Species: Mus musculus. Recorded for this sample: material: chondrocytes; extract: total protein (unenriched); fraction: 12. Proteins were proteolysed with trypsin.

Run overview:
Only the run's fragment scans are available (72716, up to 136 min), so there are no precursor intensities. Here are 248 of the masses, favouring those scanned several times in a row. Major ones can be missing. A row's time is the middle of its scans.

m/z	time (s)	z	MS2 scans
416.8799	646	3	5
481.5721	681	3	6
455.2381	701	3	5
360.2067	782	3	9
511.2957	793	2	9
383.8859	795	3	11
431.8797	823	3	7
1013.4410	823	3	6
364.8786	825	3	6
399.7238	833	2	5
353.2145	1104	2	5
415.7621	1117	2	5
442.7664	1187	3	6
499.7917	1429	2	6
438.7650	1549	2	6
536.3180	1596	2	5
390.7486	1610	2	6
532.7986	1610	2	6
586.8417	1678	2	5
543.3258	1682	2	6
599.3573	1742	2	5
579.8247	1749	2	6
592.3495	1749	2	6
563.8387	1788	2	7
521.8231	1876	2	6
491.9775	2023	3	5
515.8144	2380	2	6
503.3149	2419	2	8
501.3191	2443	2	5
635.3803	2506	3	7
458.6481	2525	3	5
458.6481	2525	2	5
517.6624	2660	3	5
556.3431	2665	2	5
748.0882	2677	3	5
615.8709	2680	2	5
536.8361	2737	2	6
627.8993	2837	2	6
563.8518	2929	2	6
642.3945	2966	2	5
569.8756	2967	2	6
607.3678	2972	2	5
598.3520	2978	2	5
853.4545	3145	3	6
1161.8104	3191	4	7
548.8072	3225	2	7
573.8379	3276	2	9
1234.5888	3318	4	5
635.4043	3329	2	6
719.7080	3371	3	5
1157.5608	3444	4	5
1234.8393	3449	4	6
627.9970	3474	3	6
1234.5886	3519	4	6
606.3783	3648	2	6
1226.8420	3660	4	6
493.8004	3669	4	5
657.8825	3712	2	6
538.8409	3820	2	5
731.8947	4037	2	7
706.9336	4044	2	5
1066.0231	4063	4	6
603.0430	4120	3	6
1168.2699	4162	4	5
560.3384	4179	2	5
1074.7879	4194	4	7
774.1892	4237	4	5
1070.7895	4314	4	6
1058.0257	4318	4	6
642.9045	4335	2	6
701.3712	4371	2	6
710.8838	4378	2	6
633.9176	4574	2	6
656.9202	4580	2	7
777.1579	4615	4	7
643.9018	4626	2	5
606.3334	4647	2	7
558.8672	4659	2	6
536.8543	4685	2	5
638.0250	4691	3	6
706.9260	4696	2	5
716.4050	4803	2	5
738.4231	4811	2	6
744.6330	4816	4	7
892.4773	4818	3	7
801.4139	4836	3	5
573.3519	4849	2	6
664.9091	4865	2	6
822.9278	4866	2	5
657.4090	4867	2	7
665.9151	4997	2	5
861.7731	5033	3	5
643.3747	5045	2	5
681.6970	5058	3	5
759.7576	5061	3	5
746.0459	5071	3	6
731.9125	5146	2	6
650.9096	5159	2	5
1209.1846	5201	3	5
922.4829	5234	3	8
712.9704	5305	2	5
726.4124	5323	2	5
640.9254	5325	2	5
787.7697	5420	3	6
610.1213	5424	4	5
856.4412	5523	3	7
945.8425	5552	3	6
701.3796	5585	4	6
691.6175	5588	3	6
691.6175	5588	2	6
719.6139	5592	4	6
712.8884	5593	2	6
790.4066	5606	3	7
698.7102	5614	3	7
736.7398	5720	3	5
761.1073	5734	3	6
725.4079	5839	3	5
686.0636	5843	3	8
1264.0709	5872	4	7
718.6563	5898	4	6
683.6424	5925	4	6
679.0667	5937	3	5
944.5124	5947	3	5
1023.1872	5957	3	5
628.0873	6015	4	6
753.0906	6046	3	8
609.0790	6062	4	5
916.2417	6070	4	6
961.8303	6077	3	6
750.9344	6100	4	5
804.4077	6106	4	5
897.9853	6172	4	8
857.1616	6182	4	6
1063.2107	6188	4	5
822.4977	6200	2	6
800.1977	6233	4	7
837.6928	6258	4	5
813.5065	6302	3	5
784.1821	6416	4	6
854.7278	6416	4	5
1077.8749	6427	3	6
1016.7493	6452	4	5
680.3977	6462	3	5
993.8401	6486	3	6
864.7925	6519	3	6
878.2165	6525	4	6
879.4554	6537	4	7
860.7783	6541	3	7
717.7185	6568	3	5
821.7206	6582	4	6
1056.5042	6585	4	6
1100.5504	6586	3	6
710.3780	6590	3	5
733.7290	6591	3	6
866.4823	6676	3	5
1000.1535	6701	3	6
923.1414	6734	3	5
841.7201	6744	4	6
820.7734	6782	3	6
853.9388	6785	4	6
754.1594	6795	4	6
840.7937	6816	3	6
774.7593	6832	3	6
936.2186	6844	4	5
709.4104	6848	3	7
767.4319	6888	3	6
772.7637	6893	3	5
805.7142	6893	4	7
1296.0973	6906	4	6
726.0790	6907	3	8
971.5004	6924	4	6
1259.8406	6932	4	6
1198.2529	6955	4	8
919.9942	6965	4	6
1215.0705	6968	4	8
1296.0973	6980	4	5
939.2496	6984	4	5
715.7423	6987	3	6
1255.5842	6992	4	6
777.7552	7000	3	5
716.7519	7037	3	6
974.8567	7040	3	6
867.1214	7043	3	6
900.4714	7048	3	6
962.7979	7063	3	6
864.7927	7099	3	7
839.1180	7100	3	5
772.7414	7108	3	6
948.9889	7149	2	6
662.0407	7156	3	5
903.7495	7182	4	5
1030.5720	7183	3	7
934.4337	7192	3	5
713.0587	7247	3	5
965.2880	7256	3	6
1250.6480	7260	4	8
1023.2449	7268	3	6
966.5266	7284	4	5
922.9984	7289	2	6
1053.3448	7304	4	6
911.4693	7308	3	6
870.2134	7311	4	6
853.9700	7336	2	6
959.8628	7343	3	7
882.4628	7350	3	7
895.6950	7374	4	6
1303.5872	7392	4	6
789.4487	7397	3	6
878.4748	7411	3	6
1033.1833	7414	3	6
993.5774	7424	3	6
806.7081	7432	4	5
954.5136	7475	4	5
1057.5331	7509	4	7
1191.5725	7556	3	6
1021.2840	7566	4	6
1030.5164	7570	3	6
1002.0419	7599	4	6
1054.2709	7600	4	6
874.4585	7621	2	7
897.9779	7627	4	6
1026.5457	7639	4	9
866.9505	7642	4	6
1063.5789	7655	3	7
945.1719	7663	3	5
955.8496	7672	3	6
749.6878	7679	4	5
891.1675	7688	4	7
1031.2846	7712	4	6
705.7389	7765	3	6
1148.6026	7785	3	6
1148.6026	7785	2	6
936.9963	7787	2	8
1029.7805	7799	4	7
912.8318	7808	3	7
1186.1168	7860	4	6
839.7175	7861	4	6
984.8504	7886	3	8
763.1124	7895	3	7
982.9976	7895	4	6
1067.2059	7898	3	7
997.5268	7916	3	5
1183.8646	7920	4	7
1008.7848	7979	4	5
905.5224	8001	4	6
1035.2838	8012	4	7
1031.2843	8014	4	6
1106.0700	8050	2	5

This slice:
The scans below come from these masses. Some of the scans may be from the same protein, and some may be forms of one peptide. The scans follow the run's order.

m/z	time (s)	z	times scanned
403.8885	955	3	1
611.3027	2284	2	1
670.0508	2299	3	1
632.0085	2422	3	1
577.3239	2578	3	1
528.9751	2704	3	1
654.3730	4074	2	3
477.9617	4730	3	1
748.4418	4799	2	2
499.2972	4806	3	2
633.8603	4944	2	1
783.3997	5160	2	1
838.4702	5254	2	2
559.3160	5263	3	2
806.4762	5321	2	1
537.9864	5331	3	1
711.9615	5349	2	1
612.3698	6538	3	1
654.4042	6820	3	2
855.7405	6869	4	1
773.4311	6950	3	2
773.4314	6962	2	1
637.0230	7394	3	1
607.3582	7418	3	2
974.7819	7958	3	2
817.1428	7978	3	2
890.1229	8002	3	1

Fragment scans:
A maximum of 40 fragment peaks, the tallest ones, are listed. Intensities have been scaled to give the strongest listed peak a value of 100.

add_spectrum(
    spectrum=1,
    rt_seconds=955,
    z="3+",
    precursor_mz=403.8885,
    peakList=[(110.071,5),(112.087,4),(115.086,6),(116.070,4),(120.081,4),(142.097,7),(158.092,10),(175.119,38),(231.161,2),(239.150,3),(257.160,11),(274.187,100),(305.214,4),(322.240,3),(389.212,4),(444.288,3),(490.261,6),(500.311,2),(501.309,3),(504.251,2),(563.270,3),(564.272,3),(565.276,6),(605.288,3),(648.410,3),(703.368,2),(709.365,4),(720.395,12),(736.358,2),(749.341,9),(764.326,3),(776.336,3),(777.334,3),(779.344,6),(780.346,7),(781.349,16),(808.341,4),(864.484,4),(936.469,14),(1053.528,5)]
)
Annotation: 175.119 -> y_1 +R, 274.187 -> y_2 +V, 389.212 -> y_3 +D, 490.261 -> y_4 +T, 605.288 -> y_5 +D, 749.341 -> y_7 +GS, 231.161 -> b_1²⁺ +[+304.2071]-R, 720.395 -> b_4 +GSD, 936.469 -> b_6 +TD, 158.092 -> y_1-NH3, 257.160 -> y_2-NH3, 501.309 -> b_2-NH3, 703.368 -> b_4-NH3, 112.087 -> Imm-R-NH3, 305.214 -> whole tag
Proposed sequence: [+304.2071]-RGSDTDVR (prob. 99%)

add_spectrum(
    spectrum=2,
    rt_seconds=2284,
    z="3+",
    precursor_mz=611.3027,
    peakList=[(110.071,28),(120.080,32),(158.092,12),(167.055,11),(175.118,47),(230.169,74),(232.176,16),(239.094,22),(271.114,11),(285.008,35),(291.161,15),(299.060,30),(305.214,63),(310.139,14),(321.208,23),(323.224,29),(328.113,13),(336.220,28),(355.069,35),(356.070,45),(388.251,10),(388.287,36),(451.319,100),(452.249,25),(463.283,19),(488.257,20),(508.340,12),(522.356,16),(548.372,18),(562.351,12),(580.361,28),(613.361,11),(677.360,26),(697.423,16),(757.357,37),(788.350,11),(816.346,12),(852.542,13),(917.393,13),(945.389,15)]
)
Annotation: 175.118 -> y_1 +R, 488.257 -> y_6, 757.357 -> y_9 +PGD, 452.249 -> b_1 +[+304.2071]-M[+15.9949], 677.360 -> b_4 +PGA, 158.092 -> y_1-NH3, 613.361 -> b_4-CH4SO, 305.214 -> whole tag
Proposed sequence: [+304.2071]-M[+15.9949]PGAPETAPGDGAGAGR (prob. 90%)

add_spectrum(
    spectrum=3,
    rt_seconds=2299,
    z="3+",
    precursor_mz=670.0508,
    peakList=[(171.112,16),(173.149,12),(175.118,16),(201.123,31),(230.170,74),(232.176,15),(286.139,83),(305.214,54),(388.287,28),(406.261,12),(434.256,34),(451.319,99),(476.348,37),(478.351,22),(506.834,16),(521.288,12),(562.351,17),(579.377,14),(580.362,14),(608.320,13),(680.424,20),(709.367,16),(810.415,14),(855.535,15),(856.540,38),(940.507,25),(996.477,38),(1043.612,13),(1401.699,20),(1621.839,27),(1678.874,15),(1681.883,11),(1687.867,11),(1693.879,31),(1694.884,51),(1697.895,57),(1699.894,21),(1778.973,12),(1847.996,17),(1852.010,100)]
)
Annotation: 451.319 -> y_1 +K[+304.2071], 580.362 -> y_2 +E, 506.834 -> y_3²⁺ +K[+304.2071], 434.256 -> b_1 +[+304.2071]-E, 521.288 -> b_2 +S, 608.320 -> b_3 +S, 709.367 -> b_4 +T, 810.415 -> b_5 +T, 996.477 -> b_7 +AD, 562.351 -> y_2-H2O, 406.261 -> a_1, 305.214 -> whole tag
Proposed sequence: [+304.2071]-ESSTTADK[+304.2071]EK[+304.2071] (prob. 99%)

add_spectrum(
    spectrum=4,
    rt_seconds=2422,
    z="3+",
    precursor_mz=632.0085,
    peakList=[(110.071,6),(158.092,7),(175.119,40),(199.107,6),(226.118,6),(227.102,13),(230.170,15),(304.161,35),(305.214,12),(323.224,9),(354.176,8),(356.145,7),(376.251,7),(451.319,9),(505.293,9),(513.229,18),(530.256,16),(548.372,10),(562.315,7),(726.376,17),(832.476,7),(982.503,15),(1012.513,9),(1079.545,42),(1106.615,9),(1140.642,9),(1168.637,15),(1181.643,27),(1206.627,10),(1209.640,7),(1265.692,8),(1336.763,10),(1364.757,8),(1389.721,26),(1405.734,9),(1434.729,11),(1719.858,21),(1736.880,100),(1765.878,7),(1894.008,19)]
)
Annotation: 175.119 -> y_1 +R, 304.161 -> y_2 +E, 530.256 -> y_4 +PE, 726.376 -> y_6 +PV, 1079.545 -> y_11, 1389.721 -> y_14 +GPR, 376.251 -> b_1 +[+304.2071]-A, 505.293 -> b_2 +E, 562.315 -> b_3 +G, 1168.637 -> b_10, 1265.692 -> b_11 +P, 1364.757 -> b_12 +V, 158.092 -> y_1-NH3, 513.229 -> y_4-NH3, 1140.642 -> a_10, 1336.763 -> a_12, 1894.008 -> prec, 199.107 -> internal PE-CO, 227.102 -> internal PE, 354.176 -> internal PGGAA, 356.145 -> internal PEE, 305.214 -> whole tag
Proposed sequence: [+304.2071]-AEGPRPGGAAPVPEER (prob. 99%)

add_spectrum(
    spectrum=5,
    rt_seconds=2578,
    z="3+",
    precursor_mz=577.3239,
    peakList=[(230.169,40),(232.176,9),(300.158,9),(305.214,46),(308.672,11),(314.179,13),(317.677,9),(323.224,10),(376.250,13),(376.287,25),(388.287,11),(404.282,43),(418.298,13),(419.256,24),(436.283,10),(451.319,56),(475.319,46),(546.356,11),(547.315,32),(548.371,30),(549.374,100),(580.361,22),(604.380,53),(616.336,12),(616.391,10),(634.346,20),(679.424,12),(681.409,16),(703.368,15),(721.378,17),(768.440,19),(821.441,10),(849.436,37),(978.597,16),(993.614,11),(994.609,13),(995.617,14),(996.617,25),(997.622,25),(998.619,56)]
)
Annotation: 451.319 -> y_1 +K[+304.2071], 580.361 -> y_2 +E, 681.409 -> y_3 +T, 768.440 -> y_4 +S, 419.256 -> b_1 +[+304.2071]-N, 547.315 -> b_2 +Q, 634.346 -> b_3 +S, 721.378 -> b_4 +S, 849.436 -> b_5 +Q, 616.336 -> b_3-H2O, 703.368 -> b_4-H2O, 821.441 -> a_5, 305.214 -> whole tag
Proposed sequence: [+304.2071]-NQSSQISTEK[+304.2071] (prob. 99%)

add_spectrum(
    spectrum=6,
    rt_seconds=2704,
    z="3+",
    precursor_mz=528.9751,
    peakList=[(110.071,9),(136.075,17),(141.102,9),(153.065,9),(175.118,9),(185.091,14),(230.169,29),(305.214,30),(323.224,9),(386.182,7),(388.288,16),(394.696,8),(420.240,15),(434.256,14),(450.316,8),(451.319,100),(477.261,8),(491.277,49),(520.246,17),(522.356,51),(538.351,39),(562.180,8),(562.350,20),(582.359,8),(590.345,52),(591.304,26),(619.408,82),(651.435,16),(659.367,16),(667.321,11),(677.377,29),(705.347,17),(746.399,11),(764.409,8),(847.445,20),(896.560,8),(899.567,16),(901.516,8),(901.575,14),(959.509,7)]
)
Annotation: 451.319 -> y_1 +K[+304.2071], 522.356 -> y_2 +A, 619.408 -> y_3 +P, 434.256 -> b_1 +[+304.2071]-E, 491.277 -> b_2 +G, 590.345 -> b_3 +V, 677.377 -> b_4 +S, 764.409 -> b_5 +S, 659.367 -> b_4-H2O, 746.399 -> b_5-H2O, 847.445 -> b_6-H2O, 562.350 -> a_3, 305.214 -> whole tag
Proposed sequence: [+304.2071]-EGVSSTTPAK[+304.2071] (prob. 99%)

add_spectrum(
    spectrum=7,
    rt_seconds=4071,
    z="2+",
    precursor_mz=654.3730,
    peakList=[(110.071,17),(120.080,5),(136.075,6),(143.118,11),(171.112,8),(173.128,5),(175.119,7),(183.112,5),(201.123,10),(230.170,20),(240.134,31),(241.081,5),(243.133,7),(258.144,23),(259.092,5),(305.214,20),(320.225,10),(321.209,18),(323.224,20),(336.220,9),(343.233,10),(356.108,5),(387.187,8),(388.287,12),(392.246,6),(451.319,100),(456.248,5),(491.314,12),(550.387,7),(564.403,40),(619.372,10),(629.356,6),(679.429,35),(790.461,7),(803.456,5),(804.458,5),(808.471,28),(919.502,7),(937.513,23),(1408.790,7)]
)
Annotation: 451.319 -> y_1 +K[+304.2071], 564.403 -> y_2 +L, 679.429 -> y_3 +D, 808.471 -> y_4 +E, 937.513 -> y_5 +E, 201.123 -> b_2 +IS, 258.144 -> b_3 +G, 790.461 -> y_4-H2O, 919.502 -> y_5-H2O, 183.112 -> b_2-H2O, 240.134 -> b_3-H2O, 173.128 -> a_2, 143.118 -> internal GL-CO, 171.112 -> internal GL, 241.081 -> internal EE-H2O, 243.133 -> internal LE, 259.092 -> internal EE, 387.187 -> internal SGLE, 305.214 -> whole tag
Proposed sequence: ISGLEEDLK[+304.2071] (prob. 99%)

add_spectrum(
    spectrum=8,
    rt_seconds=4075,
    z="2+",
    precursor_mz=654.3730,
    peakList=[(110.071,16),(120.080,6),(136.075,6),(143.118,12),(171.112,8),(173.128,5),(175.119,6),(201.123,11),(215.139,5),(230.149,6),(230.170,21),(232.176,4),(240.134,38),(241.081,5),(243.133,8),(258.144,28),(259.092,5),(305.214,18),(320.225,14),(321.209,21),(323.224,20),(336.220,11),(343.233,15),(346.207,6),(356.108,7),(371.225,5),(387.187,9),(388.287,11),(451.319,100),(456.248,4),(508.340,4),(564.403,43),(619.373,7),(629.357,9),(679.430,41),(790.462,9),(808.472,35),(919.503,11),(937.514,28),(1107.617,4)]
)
Same precursor as scan 7 and at about the same time. Recurring here: that scan's b_2, b_3, y_1, y_2, y_3, y_4 and y_5.
Annotation: 451.319 -> y_1 +K[+304.2071], 564.403 -> y_2 +L, 679.430 -> y_3 +D, 808.472 -> y_4 +E, 937.514 -> y_5 +E, 1107.617 -> y_7 +GL, 201.123 -> b_2 +IS, 258.144 -> b_3 +G, 371.225 -> b_4 +L, 790.462 -> y_4-H2O, 919.503 -> y_5-H2O, 240.134 -> b_3-H2O, 173.128 -> a_2, 230.149 -> a_3, 343.233 -> a_4, 143.118 -> internal GL-CO, 171.112 -> internal GL, 215.139 -> internal LE-CO, 241.081 -> internal EE-H2O, 243.133 -> internal LE, 259.092 -> internal EE, 387.187 -> internal SGLE, 305.214 -> whole tag
Proposed sequence: ISGLEEDLK[+304.2071] (prob. 99%)

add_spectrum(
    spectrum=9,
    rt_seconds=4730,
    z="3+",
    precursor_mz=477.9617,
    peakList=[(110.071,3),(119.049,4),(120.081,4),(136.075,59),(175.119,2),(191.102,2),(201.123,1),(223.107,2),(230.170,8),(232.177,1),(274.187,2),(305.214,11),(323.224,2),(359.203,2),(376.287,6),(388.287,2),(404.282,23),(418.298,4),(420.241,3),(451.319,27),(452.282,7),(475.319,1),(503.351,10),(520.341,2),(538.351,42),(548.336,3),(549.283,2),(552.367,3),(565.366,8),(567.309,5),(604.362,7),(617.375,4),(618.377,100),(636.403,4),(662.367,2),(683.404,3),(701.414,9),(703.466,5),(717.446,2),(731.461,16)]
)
Annotation: 451.319 -> y_1 +K[+304.2071], 538.351 -> y_2 +S, 701.414 -> y_3 +Y, 404.282 -> b_1 +[+304.2071]-V, 503.351 -> b_2 +V, 618.377 -> b_3 +D, 731.461 -> b_4 +I, 520.341 -> y_2-H2O, 683.404 -> y_3-H2O, 376.287 -> a_1, 703.466 -> a_4, 136.075 -> Imm-Y, 305.214 -> whole tag
Proposed sequence: [+304.2071]-VVDIYSK[+304.2071] (prob. 99%)

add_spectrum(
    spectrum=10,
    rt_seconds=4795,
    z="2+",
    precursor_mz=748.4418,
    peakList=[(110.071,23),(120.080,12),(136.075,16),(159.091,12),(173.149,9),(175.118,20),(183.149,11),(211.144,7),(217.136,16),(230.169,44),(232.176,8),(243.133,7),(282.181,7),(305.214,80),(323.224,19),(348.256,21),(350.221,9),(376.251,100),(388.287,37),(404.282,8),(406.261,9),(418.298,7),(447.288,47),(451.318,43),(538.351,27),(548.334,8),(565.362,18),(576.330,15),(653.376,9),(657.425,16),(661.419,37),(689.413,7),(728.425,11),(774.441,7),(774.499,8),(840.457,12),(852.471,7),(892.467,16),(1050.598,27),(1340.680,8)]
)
Annotation: 451.318 -> y_1 +K[+304.2071], 538.351 -> y_2 +S, 653.376 -> y_3 +D, 376.251 -> b_1 +[+304.2071]-A, 447.288 -> b_2 +A, 657.425 -> b_4 +PL, 348.256 -> a_1, 282.181 -> internal APL, 159.091 -> Imm-W, 305.214 -> whole tag
Proposed sequence: [+304.2071]-AAPLWDSK[+304.2071] (prob. 98%)

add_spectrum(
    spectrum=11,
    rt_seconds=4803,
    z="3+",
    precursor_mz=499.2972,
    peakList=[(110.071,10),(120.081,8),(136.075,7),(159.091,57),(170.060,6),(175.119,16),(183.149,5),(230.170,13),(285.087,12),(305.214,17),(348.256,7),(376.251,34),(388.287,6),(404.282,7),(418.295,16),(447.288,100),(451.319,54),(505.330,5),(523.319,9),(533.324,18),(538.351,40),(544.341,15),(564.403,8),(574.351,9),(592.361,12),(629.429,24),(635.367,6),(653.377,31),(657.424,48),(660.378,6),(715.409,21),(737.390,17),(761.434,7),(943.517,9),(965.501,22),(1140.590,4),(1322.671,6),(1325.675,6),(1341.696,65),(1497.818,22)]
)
The same neutral mass as scan 10, in a different charge state and at about the same time. The peaks in common include that scan's b_1, b_2, b_4, y_1, y_2 and y_3.
Annotation: 451.319 -> y_1 +K[+304.2071], 538.351 -> y_2 +S, 653.377 -> y_3 +D, 376.251 -> b_1 +[+304.2071]-A, 447.288 -> b_2 +A, 544.341 -> b_3 +P, 657.424 -> b_4 +L, 635.367 -> y_3-H2O, 348.256 -> a_1, 629.429 -> a_4, 159.091 -> Imm-W, 305.214 -> whole tag
Proposed sequence: [+304.2071]-AAPLWDSK[+304.2071] (prob. 99%)

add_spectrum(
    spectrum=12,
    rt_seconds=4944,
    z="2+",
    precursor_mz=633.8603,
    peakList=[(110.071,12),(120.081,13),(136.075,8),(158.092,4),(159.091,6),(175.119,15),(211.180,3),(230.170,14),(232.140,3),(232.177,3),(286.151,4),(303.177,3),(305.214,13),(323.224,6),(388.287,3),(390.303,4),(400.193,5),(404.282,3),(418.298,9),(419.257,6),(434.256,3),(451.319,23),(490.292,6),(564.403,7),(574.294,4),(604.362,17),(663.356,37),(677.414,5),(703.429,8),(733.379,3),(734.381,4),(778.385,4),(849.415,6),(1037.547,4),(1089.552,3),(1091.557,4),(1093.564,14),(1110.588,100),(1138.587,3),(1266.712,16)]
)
Annotation: 175.119 -> y_1 +R, 303.177 -> y_2 +Q, 663.356 -> y_5 +VFN, 778.385 -> y_6 +D, 849.415 -> y_7 +A, 418.298 -> b_1 +[+304.2071]-L, 604.362 -> b_3 +AD, 703.429 -> b_4 +V, 158.092 -> y_1-NH3, 286.151 -> y_2-NH3, 400.193 -> y_3-NH3, 390.303 -> a_1, 1266.712 -> prec, 120.081 -> Imm-F, 305.214 -> whole tag
Proposed sequence: [+304.2071]-LADVFNQR (prob. 99%)

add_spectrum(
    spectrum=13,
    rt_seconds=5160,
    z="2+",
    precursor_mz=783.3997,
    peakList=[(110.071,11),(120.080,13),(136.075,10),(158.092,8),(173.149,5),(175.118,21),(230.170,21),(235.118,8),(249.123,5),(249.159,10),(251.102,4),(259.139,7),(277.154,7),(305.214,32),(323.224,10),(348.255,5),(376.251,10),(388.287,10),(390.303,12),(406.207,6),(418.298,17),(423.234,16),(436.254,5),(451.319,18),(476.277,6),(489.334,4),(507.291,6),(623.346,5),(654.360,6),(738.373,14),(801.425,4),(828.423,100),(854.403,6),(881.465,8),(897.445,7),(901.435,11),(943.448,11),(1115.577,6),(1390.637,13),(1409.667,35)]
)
Annotation: 175.118 -> y_1 +R, 423.234 -> y_3 +FT, 828.423 -> y_6 +YIE, 943.448 -> y_7 +N[+0.9840], 476.277 -> b_2 +[+304.2071]-GN, 623.346 -> b_3 +F, 738.373 -> b_4 +N[+0.9840], 901.435 -> b_5 +Y, 158.092 -> y_1-NH3, 259.139 -> y_2-NH3, 406.207 -> y_3-NH3, 249.123 -> internal FT, 249.159 -> internal YI-CO, 277.154 -> internal YI, 120.080 -> Imm-F, 136.075 -> Imm-Y, 305.214 -> whole tag
Proposed sequence: [+304.2071]-GNFN[+0.9840]YIEFTR (prob. 99%)

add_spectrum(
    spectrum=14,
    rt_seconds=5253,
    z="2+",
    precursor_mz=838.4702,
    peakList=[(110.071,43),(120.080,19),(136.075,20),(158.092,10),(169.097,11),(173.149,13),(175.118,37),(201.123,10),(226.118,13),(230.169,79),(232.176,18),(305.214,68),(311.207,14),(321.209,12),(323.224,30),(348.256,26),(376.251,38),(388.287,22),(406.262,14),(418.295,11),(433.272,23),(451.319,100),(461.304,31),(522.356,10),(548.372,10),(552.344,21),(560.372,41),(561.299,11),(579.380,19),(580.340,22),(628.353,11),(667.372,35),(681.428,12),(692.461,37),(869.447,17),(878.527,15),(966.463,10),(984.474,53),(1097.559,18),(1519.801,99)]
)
Annotation: 451.319 -> y_1 +K[+304.2071], 579.380 -> y_2 +Q, 692.461 -> y_3 +L, 878.527 -> y_5 +AD, 376.251 -> b_1 +[+304.2071]-A, 433.272 -> b_2 +G, 580.340 -> b_3 +F, 667.372 -> b_4 +S, 869.447 -> b_6 +MA, 984.474 -> b_7 +D, 1097.559 -> b_8 +L, 966.463 -> b_7-H2O, 348.256 -> a_1, 552.344 -> a_3, 120.080 -> Imm-F, 305.214 -> whole tag
Proposed sequence: [+304.2071]-AGFSMADLQK[+304.2071] (prob. 99%)

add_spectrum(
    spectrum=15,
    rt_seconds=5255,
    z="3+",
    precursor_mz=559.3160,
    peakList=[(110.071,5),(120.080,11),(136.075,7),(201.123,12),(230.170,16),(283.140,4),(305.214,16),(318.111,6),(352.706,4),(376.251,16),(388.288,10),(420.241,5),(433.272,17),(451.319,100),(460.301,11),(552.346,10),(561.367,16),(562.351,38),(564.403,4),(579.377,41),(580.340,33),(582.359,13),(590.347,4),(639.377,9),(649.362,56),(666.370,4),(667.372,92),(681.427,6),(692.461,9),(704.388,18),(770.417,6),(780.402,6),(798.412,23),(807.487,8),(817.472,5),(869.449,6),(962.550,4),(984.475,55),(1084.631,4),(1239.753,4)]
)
The same neutral mass as scan 14, in a different charge state and at about the same time. Recurring here: that scan's b_2, b_3, b_4, b_6, b_7, y_1, y_2 and y_3.
Annotation: 451.319 -> y_1 +K[+304.2071], 579.377 -> y_2 +Q, 692.461 -> y_3 +L, 807.487 -> y_4 +D, 376.251 -> b_1 +[+304.2071]-A, 433.272 -> b_2 +G, 580.340 -> b_3 +F, 667.372 -> b_4 +S, 798.412 -> b_5 +M, 869.449 -> b_6 +A, 984.475 -> b_7 +D, 561.367 -> y_2-H2O, 562.351 -> y_2-NH3, 649.362 -> b_4-H2O, 780.402 -> b_5-H2O, 552.346 -> a_3, 639.377 -> a_4, 770.417 -> a_5, 318.111 -> internal MAD, 120.080 -> Imm-F, 305.214 -> whole tag
Proposed sequence: [+304.2071]-AGFSMADLQK[+304.2071] (prob. 99%)

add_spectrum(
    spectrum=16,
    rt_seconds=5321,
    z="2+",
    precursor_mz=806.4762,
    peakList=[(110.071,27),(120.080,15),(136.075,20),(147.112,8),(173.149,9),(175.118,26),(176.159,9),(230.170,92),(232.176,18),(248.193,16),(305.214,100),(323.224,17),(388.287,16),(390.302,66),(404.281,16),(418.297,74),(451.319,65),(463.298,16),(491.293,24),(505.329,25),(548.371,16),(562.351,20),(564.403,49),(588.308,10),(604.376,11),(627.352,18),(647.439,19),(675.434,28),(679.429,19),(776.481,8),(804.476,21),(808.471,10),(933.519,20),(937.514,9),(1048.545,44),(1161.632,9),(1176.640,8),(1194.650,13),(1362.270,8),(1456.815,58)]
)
Against scan 7, this peptide measures about 304.21 Da heavier. Recurring here: scan 7's y_1, y_2, y_3, y_4 and y_5. Moved by the same mass: scan 7's b_2 to 505.329, b_3 to 562.351.
Annotation: 451.319 -> y_1 +K[+304.2071], 564.403 -> y_2 +L, 679.429 -> y_3 +D, 808.471 -> y_4 +E, 937.514 -> y_5 +E, 1194.650 -> y_8 +SGL, 418.297 -> b_1 +[+304.2071]-I, 505.329 -> b_2 +S, 562.351 -> b_3 +G, 675.434 -> b_4 +L, 804.476 -> b_5 +E, 933.519 -> b_6 +E, 1048.545 -> b_7 +D, 1161.632 -> b_8 +L, 1176.640 -> y_8-H2O, 390.302 -> a_1, 647.439 -> a_4, 776.481 -> a_5, 305.214 -> whole tag
Proposed sequence: [+304.2071]-ISGLEEDLK[+304.2071] (prob. 99%)

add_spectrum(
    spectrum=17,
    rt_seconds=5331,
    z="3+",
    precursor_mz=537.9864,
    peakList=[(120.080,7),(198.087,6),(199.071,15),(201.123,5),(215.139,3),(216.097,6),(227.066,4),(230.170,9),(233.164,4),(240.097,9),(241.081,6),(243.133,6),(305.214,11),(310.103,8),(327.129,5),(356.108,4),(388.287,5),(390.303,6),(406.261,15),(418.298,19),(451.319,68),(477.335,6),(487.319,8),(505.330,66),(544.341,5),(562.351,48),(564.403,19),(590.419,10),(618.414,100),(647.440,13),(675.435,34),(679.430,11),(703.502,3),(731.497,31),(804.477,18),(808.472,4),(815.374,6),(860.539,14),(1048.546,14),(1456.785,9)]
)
The same neutral mass as scan 16, in a different charge state and at about the same time. Recurring here: that scan's b_3, b_4, b_5, b_7, y_1, y_2, y_3 and y_4.
Annotation: 451.319 -> y_1 +K[+304.2071], 564.403 -> y_2 +L, 679.430 -> y_3 +D, 808.472 -> y_4 +E, 418.298 -> b_1 +[+304.2071]-I, 505.330 -> b_2 +S, 562.351 -> b_3 +G, 675.435 -> b_4 +L, 804.477 -> b_5 +E, 1048.546 -> b_7 +ED, 487.319 -> b_2-H2O, 544.341 -> b_3-H2O, 390.303 -> a_1, 477.335 -> a_2, 647.440 -> a_4, 215.139 -> internal LE-CO, 243.133 -> internal LE, 305.214 -> whole tag
Proposed sequence: [+304.2071]-ISGLEEDLK[+304.2071] (prob. 99%)

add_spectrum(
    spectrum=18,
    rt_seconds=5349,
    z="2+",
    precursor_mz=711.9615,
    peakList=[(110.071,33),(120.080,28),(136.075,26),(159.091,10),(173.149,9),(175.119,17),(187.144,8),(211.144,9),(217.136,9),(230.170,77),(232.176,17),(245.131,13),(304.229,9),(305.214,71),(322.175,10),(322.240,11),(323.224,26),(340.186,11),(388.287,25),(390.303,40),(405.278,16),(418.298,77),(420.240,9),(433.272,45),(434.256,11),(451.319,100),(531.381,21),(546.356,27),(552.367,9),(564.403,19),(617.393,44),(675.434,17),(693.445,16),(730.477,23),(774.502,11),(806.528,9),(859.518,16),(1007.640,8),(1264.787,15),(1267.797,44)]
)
Annotation: 451.319 -> y_1 +K[+304.2071], 564.403 -> y_2 +L, 693.445 -> y_3 +E, 806.528 -> y_4 +I, 433.272 -> b_1 +[+304.2071]-Q, 546.356 -> b_2 +L, 617.393 -> b_3 +A, 730.477 -> b_4 +I, 859.518 -> b_5 +E, 675.434 -> y_3-H2O, 405.278 -> a_1, 305.214 -> whole tag
Proposed sequence: [+304.2071]-QLAIELK[+304.2071] (prob. 95%)

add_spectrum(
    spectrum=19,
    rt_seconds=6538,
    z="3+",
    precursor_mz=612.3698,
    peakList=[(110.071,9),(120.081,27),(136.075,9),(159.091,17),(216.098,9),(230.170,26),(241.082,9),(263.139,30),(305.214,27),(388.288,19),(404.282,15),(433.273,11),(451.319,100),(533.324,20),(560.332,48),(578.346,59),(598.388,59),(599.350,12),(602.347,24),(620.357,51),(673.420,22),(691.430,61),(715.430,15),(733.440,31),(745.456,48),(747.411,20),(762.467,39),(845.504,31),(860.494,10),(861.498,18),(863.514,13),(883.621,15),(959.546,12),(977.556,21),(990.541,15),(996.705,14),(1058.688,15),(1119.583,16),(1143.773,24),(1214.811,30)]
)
Annotation: 451.319 -> y_1 +K[+304.2071], 598.388 -> y_2 +F, 745.456 -> y_3 +F, 578.346 -> b_3 +[+304.2071]-ATT, 691.430 -> b_4 +L, 762.467 -> b_5 +A, 863.514 -> b_6 +T, 977.556 -> b_7 +N, 560.332 -> b_3-H2O, 673.420 -> b_4-H2O, 845.504 -> b_6-H2O, 959.546 -> b_7-H2O, 216.098 -> internal TN, 120.081 -> Imm-F, 305.214 -> whole tag
Proposed sequence: [+304.2071]-ATTLATNIFFK[+304.2071] (prob. 99%)

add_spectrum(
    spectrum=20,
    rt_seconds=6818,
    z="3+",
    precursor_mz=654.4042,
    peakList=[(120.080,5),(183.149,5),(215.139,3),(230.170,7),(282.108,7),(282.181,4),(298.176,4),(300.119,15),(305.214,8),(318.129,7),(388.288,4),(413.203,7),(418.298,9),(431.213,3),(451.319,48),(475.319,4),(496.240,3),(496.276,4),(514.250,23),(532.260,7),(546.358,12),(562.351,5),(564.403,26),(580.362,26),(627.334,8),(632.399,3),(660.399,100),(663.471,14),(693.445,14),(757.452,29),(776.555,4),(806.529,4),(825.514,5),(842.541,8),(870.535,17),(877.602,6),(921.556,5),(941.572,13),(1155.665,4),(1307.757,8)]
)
Annotation: 451.319 -> y_1 +K[+304.2071], 580.362 -> y_2 +E, 693.445 -> y_3 +L, 806.529 -> y_4 +L, 921.556 -> y_5 +D, 418.298 -> b_1 +[+304.2071]-I, 475.319 -> b_2 +G, 546.358 -> b_3 +A, 660.399 -> b_4 +N, 757.452 -> b_5 +P, 870.535 -> b_6 +L, 941.572 -> b_7 +A, 1155.665 -> b_9 +VD, 562.351 -> y_2-H2O, 632.399 -> a_4, 842.541 -> a_6, 282.181 -> internal PLA, 496.276 -> internal PLAVD, 305.214 -> whole tag
Proposed sequence: [+304.2071]-IGANPLAVDLLEK[+304.2071] (prob. 99%)

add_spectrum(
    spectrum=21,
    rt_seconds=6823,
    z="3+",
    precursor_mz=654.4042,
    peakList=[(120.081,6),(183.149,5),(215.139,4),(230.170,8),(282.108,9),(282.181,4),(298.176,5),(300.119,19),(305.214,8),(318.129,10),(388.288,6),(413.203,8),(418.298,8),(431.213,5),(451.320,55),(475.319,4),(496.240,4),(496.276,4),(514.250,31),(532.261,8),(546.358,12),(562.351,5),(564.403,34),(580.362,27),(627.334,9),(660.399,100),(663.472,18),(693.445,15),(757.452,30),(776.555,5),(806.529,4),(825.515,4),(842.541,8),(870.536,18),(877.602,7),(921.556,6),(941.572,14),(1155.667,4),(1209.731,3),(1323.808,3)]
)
The same precursor as scan 20 and at about the same time. Shared peaks include that scan's b_6, b_7, b_9, y_1, y_2, y_3, y_4 and y_5.
Annotation: 451.320 -> y_1 +K[+304.2071], 580.362 -> y_2 +E, 693.445 -> y_3 +L, 806.529 -> y_4 +L, 921.556 -> y_5 +D, 418.298 -> b_1 +[+304.2071]-I, 475.319 -> b_2 +G, 546.358 -> b_3 +A, 660.399 -> b_4 +N, 757.452 -> b_5 +P, 870.536 -> b_6 +L, 941.572 -> b_7 +A, 1155.667 -> b_9 +VD, 562.351 -> y_2-H2O, 842.541 -> a_6, 282.181 -> internal PLA, 496.276 -> internal PLAVD, 305.214 -> whole tag
Proposed sequence: [+304.2071]-IGANPLAVDLLEK[+304.2071] (prob. 99%)

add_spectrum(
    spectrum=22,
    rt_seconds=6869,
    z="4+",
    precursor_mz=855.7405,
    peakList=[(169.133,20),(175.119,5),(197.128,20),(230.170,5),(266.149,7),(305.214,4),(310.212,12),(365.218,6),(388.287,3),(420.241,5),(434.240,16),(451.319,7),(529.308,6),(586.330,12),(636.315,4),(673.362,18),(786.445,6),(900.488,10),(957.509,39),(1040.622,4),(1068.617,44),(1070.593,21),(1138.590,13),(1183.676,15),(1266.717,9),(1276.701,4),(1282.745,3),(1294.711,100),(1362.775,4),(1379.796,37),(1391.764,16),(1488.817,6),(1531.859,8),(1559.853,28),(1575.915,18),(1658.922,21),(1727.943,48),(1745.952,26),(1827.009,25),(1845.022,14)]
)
Annotation: 175.119 -> y_1 +R, 529.308 -> y_5, 586.330 -> y_6 +G, 673.362 -> y_7 +S, 786.445 -> y_8 +L, 900.488 -> y_9 +N, 957.509 -> y_10 +G, 1070.593 -> y_11 +L, 1183.676 -> y_12 +L, 1282.745 -> y_13 +V, 1379.796 -> y_14 +P, 1575.915 -> y_16 +PV, 420.241 -> b_1 +[+304.2071]-D, 636.315 -> b_3 +SE, 1068.617 -> b_4 +K[+304.2071], 1294.711 -> b_6 +PE, 1391.764 -> b_7 +P, 1488.817 -> b_8 +P, 1559.853 -> b_9 +A, 1658.922 -> b_10 +V, 1745.952 -> b_11 +S, 1845.022 -> b_12 +V, 1362.775 -> y_14-NH3, 1276.701 -> b_6-H2O, 1727.943 -> b_11-H2O, 1827.009 -> b_12-H2O, 1040.622 -> a_4, 1266.717 -> a_6, 1531.859 -> a_9, 169.133 -> internal VP-CO, 197.128 -> internal VP, 266.149 -> internal PPA, 310.212 -> internal PVL, 365.218 -> internal PPAV, 305.214 -> whole tag
Proposed sequence: [+304.2071]-DSEK[+304.2071]PEPPAVSVPVPVLLGNLSGPGLSR (prob. 99%)

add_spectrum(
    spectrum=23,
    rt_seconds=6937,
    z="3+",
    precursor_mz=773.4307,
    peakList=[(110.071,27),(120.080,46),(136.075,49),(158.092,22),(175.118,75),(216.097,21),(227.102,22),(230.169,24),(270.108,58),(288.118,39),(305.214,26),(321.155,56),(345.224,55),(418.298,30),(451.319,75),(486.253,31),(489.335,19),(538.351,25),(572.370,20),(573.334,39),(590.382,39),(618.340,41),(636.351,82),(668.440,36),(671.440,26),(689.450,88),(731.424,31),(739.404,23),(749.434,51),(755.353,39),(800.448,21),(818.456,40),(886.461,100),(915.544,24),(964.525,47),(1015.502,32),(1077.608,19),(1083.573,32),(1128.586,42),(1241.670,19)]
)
Annotation: 175.118 -> y_1 +R, 345.224 -> y_3 +IG, 573.334 -> y_5 +LD, 886.461 -> y_8 +PTD, 1015.502 -> y_9 +E, 1128.586 -> y_10 +I, 1241.670 -> y_11 +L, 636.351 -> b_3 +[+304.2071]-ETT, 749.434 -> b_4 +I, 964.525 -> b_6 +SQ, 1077.608 -> b_7 +L, 158.092 -> y_1-NH3, 618.340 -> b_3-H2O, 731.424 -> b_4-H2O, 818.456 -> b_5-H2O, 216.097 -> internal SQ, 227.102 -> internal EP, 305.214 -> whole tag
Proposed sequence: [+304.2071]-ETTISQLLIEPTDLDIGR (prob. 99%)

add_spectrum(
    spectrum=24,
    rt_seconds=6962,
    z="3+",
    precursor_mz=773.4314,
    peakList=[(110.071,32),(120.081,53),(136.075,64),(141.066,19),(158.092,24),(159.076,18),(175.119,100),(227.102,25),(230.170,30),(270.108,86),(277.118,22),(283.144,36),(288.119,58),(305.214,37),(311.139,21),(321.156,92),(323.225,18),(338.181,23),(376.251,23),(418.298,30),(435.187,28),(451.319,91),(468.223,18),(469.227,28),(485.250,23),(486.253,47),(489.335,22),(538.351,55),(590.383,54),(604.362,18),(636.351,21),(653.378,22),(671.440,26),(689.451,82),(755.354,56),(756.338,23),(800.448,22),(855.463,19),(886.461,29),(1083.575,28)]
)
The same precursor as scan 23 and at about the same time. Recurring here: scan 23's b_3, y_1 and y_8.
Annotation: 175.119 -> y_1 +R, 886.461 -> y_8, 636.351 -> b_3 +[+304.2071]-ETT, 158.092 -> y_1-NH3, 305.214 -> whole tag
Proposed sequence: [+304.2071]-ETTISQLLIEPTDLDIGR (prob. 60%)

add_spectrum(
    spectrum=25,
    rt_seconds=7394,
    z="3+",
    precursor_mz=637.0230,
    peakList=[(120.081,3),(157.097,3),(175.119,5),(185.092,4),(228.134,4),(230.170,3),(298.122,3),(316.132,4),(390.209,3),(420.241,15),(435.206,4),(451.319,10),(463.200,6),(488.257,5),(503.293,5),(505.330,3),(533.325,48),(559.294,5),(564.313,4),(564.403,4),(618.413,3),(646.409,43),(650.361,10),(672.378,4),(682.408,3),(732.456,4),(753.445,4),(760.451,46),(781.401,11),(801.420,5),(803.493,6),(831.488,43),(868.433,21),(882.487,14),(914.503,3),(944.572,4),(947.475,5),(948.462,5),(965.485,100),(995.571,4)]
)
Annotation: 175.119 -> y_1 +R, 390.209 -> y_3 +NT, 503.293 -> y_4 +I, 650.361 -> y_5 +F, 781.401 -> y_6 +M, 868.433 -> y_7 +S, 965.485 -> y_8 +P, 420.241 -> b_1 +[+304.2071]-D, 533.325 -> b_2 +L, 646.409 -> b_3 +L, 760.451 -> b_4 +N, 831.488 -> b_5 +A, 944.572 -> b_6 +L, 947.475 -> y_8-H2O, 948.462 -> y_8-NH3, 505.330 -> a_2, 618.413 -> a_3, 732.456 -> a_4, 803.493 -> a_5, 157.097 -> internal PS-CO, 185.092 -> internal PS, 228.134 -> internal LN, 298.122 -> internal PSM-H2O, 316.132 -> internal PSM, 463.200 -> internal PSMF, 120.081 -> Imm-F
Proposed sequence: [+304.2071]-DLLNALPSMFINTR (prob. 99%)

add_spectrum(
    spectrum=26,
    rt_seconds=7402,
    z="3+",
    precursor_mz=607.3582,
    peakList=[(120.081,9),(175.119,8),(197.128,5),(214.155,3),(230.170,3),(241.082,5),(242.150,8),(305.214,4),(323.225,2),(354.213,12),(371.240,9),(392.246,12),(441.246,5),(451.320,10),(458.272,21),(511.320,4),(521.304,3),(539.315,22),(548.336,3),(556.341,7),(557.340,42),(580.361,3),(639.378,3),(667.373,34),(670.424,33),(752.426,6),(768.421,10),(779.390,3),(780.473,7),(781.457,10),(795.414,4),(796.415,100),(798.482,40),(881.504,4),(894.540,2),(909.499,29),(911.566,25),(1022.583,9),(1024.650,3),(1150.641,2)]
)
Annotation: 175.119 -> y_1 +R, 371.240 -> y_3 +PV, 458.272 -> y_4 +S, 557.340 -> y_5 +V, 670.424 -> y_6 +I, 798.482 -> y_7 +Q, 911.566 -> y_8 +L, 1024.650 -> y_9 +I, 392.246 -> b_1 +[+304.2071]-S, 539.315 -> b_2 +F, 667.373 -> b_3 +Q, 796.415 -> b_4 +E, 909.499 -> b_5 +I, 1022.583 -> b_6 +L, 1150.641 -> b_7 +Q, 354.213 -> y_3-NH3, 441.246 -> y_4-NH3, 780.473 -> y_7-H2O, 781.457 -> y_7-NH3, 894.540 -> y_8-NH3, 521.304 -> b_2-H2O, 779.390 -> b_4-NH3, 511.320 -> a_2, 639.378 -> a_3, 768.421 -> a_4, 881.504 -> a_5, 197.128 -> internal PV, 214.155 -> internal LQ-CO, 242.150 -> internal LQ, 120.081 -> Imm-F, 305.214 -> whole tag
Proposed sequence: [+304.2071]-SFQEILQIVSPVR (prob. 99%)

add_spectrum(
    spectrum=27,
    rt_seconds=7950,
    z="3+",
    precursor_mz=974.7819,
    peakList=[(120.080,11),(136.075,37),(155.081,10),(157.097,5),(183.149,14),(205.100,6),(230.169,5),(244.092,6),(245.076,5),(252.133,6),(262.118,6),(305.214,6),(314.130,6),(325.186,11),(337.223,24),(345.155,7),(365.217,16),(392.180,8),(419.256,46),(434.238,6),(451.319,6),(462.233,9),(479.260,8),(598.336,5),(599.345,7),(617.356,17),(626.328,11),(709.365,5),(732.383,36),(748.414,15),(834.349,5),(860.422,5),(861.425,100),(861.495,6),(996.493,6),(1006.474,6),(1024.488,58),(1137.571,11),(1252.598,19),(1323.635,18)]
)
Annotation: 419.256 -> b_1 +[+304.2071]-N, 617.356 -> b_3 +PT, 732.383 -> b_4 +D, 861.425 -> b_5 +E, 1024.488 -> b_6 +Y, 1137.571 -> b_7 +L, 1252.598 -> b_8 +D, 1323.635 -> b_9 +A, 599.345 -> b_3-H2O, 1006.474 -> b_6-H2O, 996.493 -> a_6, 155.081 -> internal PG, 244.092 -> internal NE, 245.076 -> internal DE, 252.133 -> internal PGP, 262.118 -> internal NF, 325.186 -> internal PIN, 365.217 -> internal PGPI, 392.180 -> internal YLD, 479.260 -> internal PGPIN, 626.328 -> internal PGPINF, 120.080 -> Imm-F, 136.075 -> Imm-Y, 305.214 -> whole tag
Proposed sequence: [+304.2071]-NPTDEYLDAMMNEAPGPINFTMF (prob. 90%)

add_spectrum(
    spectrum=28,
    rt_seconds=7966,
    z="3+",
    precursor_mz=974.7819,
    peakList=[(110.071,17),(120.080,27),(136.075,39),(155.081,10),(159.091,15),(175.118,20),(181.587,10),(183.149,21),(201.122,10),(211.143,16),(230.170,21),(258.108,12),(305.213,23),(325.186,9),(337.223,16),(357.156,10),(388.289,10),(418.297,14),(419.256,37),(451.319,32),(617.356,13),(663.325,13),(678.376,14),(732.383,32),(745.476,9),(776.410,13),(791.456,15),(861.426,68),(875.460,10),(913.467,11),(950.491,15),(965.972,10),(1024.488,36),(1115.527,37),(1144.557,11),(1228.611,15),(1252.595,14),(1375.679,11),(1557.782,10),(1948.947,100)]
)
Same precursor as scan 27 and at about the same time. Shared peaks include scan 27's b_1, b_3, b_4, b_5, b_6 and b_8.
Annotation: 419.256 -> b_1 +[+304.2071]-N, 617.356 -> b_3 +PT, 732.383 -> b_4 +D, 861.426 -> b_5 +E, 1024.488 -> b_6 +Y, 1252.595 -> b_8 +LD, 325.186 -> internal PIN, 120.080 -> Imm-F, 136.075 -> Imm-Y, 305.213 -> whole tag
Proposed sequence: [+304.2071]-NPTDEYLDAMMNEAPGPINFTMF (prob. 90%)

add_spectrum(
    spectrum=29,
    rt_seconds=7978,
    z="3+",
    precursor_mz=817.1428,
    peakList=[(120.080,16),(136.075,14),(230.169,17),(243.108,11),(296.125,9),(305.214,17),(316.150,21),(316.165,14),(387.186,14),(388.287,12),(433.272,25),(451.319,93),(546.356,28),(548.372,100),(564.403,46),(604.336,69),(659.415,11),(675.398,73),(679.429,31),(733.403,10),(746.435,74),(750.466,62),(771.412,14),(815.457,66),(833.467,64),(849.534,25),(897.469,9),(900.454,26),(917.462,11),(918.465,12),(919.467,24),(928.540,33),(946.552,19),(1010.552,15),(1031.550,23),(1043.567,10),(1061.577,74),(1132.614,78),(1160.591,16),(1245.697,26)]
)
Annotation: 451.319 -> y_1 +K[+304.2071], 564.403 -> y_2 +L, 679.429 -> y_3 +D, 750.466 -> y_4 +A, 849.534 -> y_5 +V, 433.272 -> b_1 +[+304.2071]-Q, 546.356 -> b_2 +L, 675.398 -> b_3 +E, 746.435 -> b_4 +A, 833.467 -> b_5 +S, 946.552 -> b_6 +L, 1061.577 -> b_7 +D, 1132.614 -> b_8 +A, 1245.697 -> b_9 +L, 815.457 -> b_5-H2O, 928.540 -> b_6-H2O, 1043.567 -> b_7-H2O, 243.108 -> internal NQ, 316.150 -> internal SLD, 387.186 -> internal ASLD, 305.214 -> whole tag
Proposed sequence: [+304.2071]-QLEASLDALLNQVADLK[+304.2071] (prob. 99%)

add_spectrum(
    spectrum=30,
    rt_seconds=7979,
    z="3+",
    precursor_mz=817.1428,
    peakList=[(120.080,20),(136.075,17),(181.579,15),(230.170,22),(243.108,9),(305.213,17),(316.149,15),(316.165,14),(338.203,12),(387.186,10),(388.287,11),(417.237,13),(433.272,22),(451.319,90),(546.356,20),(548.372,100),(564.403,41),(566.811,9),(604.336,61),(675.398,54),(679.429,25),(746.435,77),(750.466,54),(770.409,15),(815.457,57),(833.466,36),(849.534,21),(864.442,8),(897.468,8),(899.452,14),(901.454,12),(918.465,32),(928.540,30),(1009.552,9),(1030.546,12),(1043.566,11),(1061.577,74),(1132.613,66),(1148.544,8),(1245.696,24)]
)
Same precursor as scan 29 and at about the same time. The peaks in common include scan 29's b_7, b_8, b_9, y_1, y_2, y_3, y_4 and y_5.
Annotation: 451.319 -> y_1 +K[+304.2071], 564.403 -> y_2 +L, 679.429 -> y_3 +D, 750.466 -> y_4 +A, 849.534 -> y_5 +V, 433.272 -> b_1 +[+304.2071]-Q, 546.356 -> b_2 +L, 675.398 -> b_3 +E, 746.435 -> b_4 +A, 833.466 -> b_5 +S, 1061.577 -> b_7 +LD, 1132.613 -> b_8 +A, 1245.696 -> b_9 +L, 815.457 -> b_5-H2O, 928.540 -> b_6-H2O, 1043.566 -> b_7-H2O, 243.108 -> internal NQ, 316.149 -> internal SLD, 387.186 -> internal ASLD, 305.213 -> whole tag
Proposed sequence: [+304.2071]-QLEASLDALLNQVADLK[+304.2071] (prob. 99%)

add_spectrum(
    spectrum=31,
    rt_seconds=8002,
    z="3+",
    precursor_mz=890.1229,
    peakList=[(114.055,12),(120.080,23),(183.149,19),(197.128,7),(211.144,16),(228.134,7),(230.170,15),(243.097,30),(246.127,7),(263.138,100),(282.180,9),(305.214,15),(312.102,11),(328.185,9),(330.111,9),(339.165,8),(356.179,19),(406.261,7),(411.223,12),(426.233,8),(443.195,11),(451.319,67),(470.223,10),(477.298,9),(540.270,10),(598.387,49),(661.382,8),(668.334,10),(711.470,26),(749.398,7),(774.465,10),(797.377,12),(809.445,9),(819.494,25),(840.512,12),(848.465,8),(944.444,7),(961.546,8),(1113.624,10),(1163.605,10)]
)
Annotation: 451.319 -> y_1 +K[+304.2071], 598.387 -> y_2 +F, 711.470 -> y_3 +L, 840.512 -> y_4 +E, 477.298 -> y_5²⁺ +L, 1113.624 -> y_6 +C[+57.0215], 114.055 -> b_1 +[+42.0106]-A, 243.097 -> b_2 +E, 356.179 -> b_3 +L, 470.223 -> b_4 +N, 328.185 -> a_3, 183.149 -> internal PL-CO, 211.144 -> internal PL, 228.134 -> internal LN, 282.180 -> internal PLA, 411.223 -> internal PLAE, 120.080 -> Imm-F, 305.214 -> whole tag
Proposed sequence: [+42.0106]-AELNPLAEELSC[+57.0215]SVC[+57.0215]LELFK[+304.2071] (prob. 99%)

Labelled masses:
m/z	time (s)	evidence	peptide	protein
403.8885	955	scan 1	[+304.2071]-RGSDTDVR	Rock2
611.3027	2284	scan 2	[+304.2071]-M[+15.9949]PGAPETAPGDGAGAGR	a variant or close relative of Rock2
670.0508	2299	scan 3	[+304.2071]-ESSTTADK[+304.2071]EK[+304.2071]	Mon2
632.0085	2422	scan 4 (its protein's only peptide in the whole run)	[+304.2071]-AEGPRPGGAAPVPEER	Rab34 (rests on one peptide)
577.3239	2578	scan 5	[+304.2071]-NQSSQISTEK[+304.2071]	Rock2
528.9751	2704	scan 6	[+304.2071]-EGVSSTTPAK[+304.2071]	Scaf1
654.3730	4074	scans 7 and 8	ISGLEEDLK[+304.2071]	Rock2
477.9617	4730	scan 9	[+304.2071]-VVDIYSK[+304.2071]	Prkag1 (or a close relative)
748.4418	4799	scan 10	[+304.2071]-AAPLWDSK[+304.2071]	Prkag1 (or a close relative)
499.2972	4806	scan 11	[+304.2071]-AAPLWDSK[+304.2071]	Prkag1 (or a close relative)
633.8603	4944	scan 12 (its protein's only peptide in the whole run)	[+304.2071]-LADVFNQR	Clp1 (rests on one peptide)
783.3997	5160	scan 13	[+304.2071]-GNFN[+0.9840]YIEFTR	Myl12b
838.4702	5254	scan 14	[+304.2071]-AGFSMADLQK[+304.2071]	Mon2
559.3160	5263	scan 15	[+304.2071]-AGFSMADLQK[+304.2071]	Mon2
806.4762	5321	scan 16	[+304.2071]-ISGLEEDLK[+304.2071]	Rock2
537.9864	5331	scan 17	[+304.2071]-ISGLEEDLK[+304.2071]	Rock2
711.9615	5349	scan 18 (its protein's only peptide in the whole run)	[+304.2071]-QLAIELK[+304.2071]	Pkn1 (rests on one peptide)
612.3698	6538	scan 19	[+304.2071]-ATTLATNIFFK[+304.2071]	Dock8
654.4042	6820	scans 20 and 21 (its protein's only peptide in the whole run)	[+304.2071]-IGANPLAVDLLEK[+304.2071]	Mapk14 (rests on one peptide)
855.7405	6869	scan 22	[+304.2071]-DSEK[+304.2071]PEPPAVSVPVPVLLGNLSGPGLSR	Mon2
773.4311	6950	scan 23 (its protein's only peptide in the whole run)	[+304.2071]-ETTISQLLIEPTDLDIGR	Kirrel1 (rests on one peptide)
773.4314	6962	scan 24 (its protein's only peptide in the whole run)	[+304.2071]-ETTISQLLIEPTDLDIGR (uncertain)	Kirrel1, if the peptide is right (rests on one peptide)
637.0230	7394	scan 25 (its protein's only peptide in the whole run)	[+304.2071]-DLLNALPSMFINTR	Sec24b (rests on one peptide)
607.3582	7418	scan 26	[+304.2071]-SFQEILQIVSPVR	Mon2
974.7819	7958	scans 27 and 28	[+304.2071]-NPTDEYLDAMMNEAPGPINFTMF	a variant or close relative of Myl12b
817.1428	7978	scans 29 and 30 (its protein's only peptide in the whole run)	[+304.2071]-QLEASLDALLNQVADLK[+304.2071]	Med8 (rests on one peptide)
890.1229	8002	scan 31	[+42.0106]-AELNPLAEELSC[+57.0215]SVC[+57.0215]LELFK[+304.2071]	Trim25

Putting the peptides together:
- Scans 1, 2, 5, 7, 8, 16 and 17: 4 peptides of Rho-associated protein kinase 2 (Rock2, P70336) or of its close relatives.
- Scans 3, 14, 15, 22 and 26: 4 peptides of Protein MON2 homolog (Mon2, Q80TL7). These scans cover residues 1079-1088, 1166-1206 and 1287-1296 of its 1715 residues.
- Scans 9, 10 and 11: 2 peptides of 5'-AMP-activated protein kinase subunit gamma-1 (Prkag1, O54950). These scans cover residues 70-77 and 236-242 of its 330 residues. Each could also come from a close relative.
- Scans 13, 27 and 28: 2 peptides of Myosin regulatory light chain 12B (Myl12b, Q3THE2) or of its close relatives.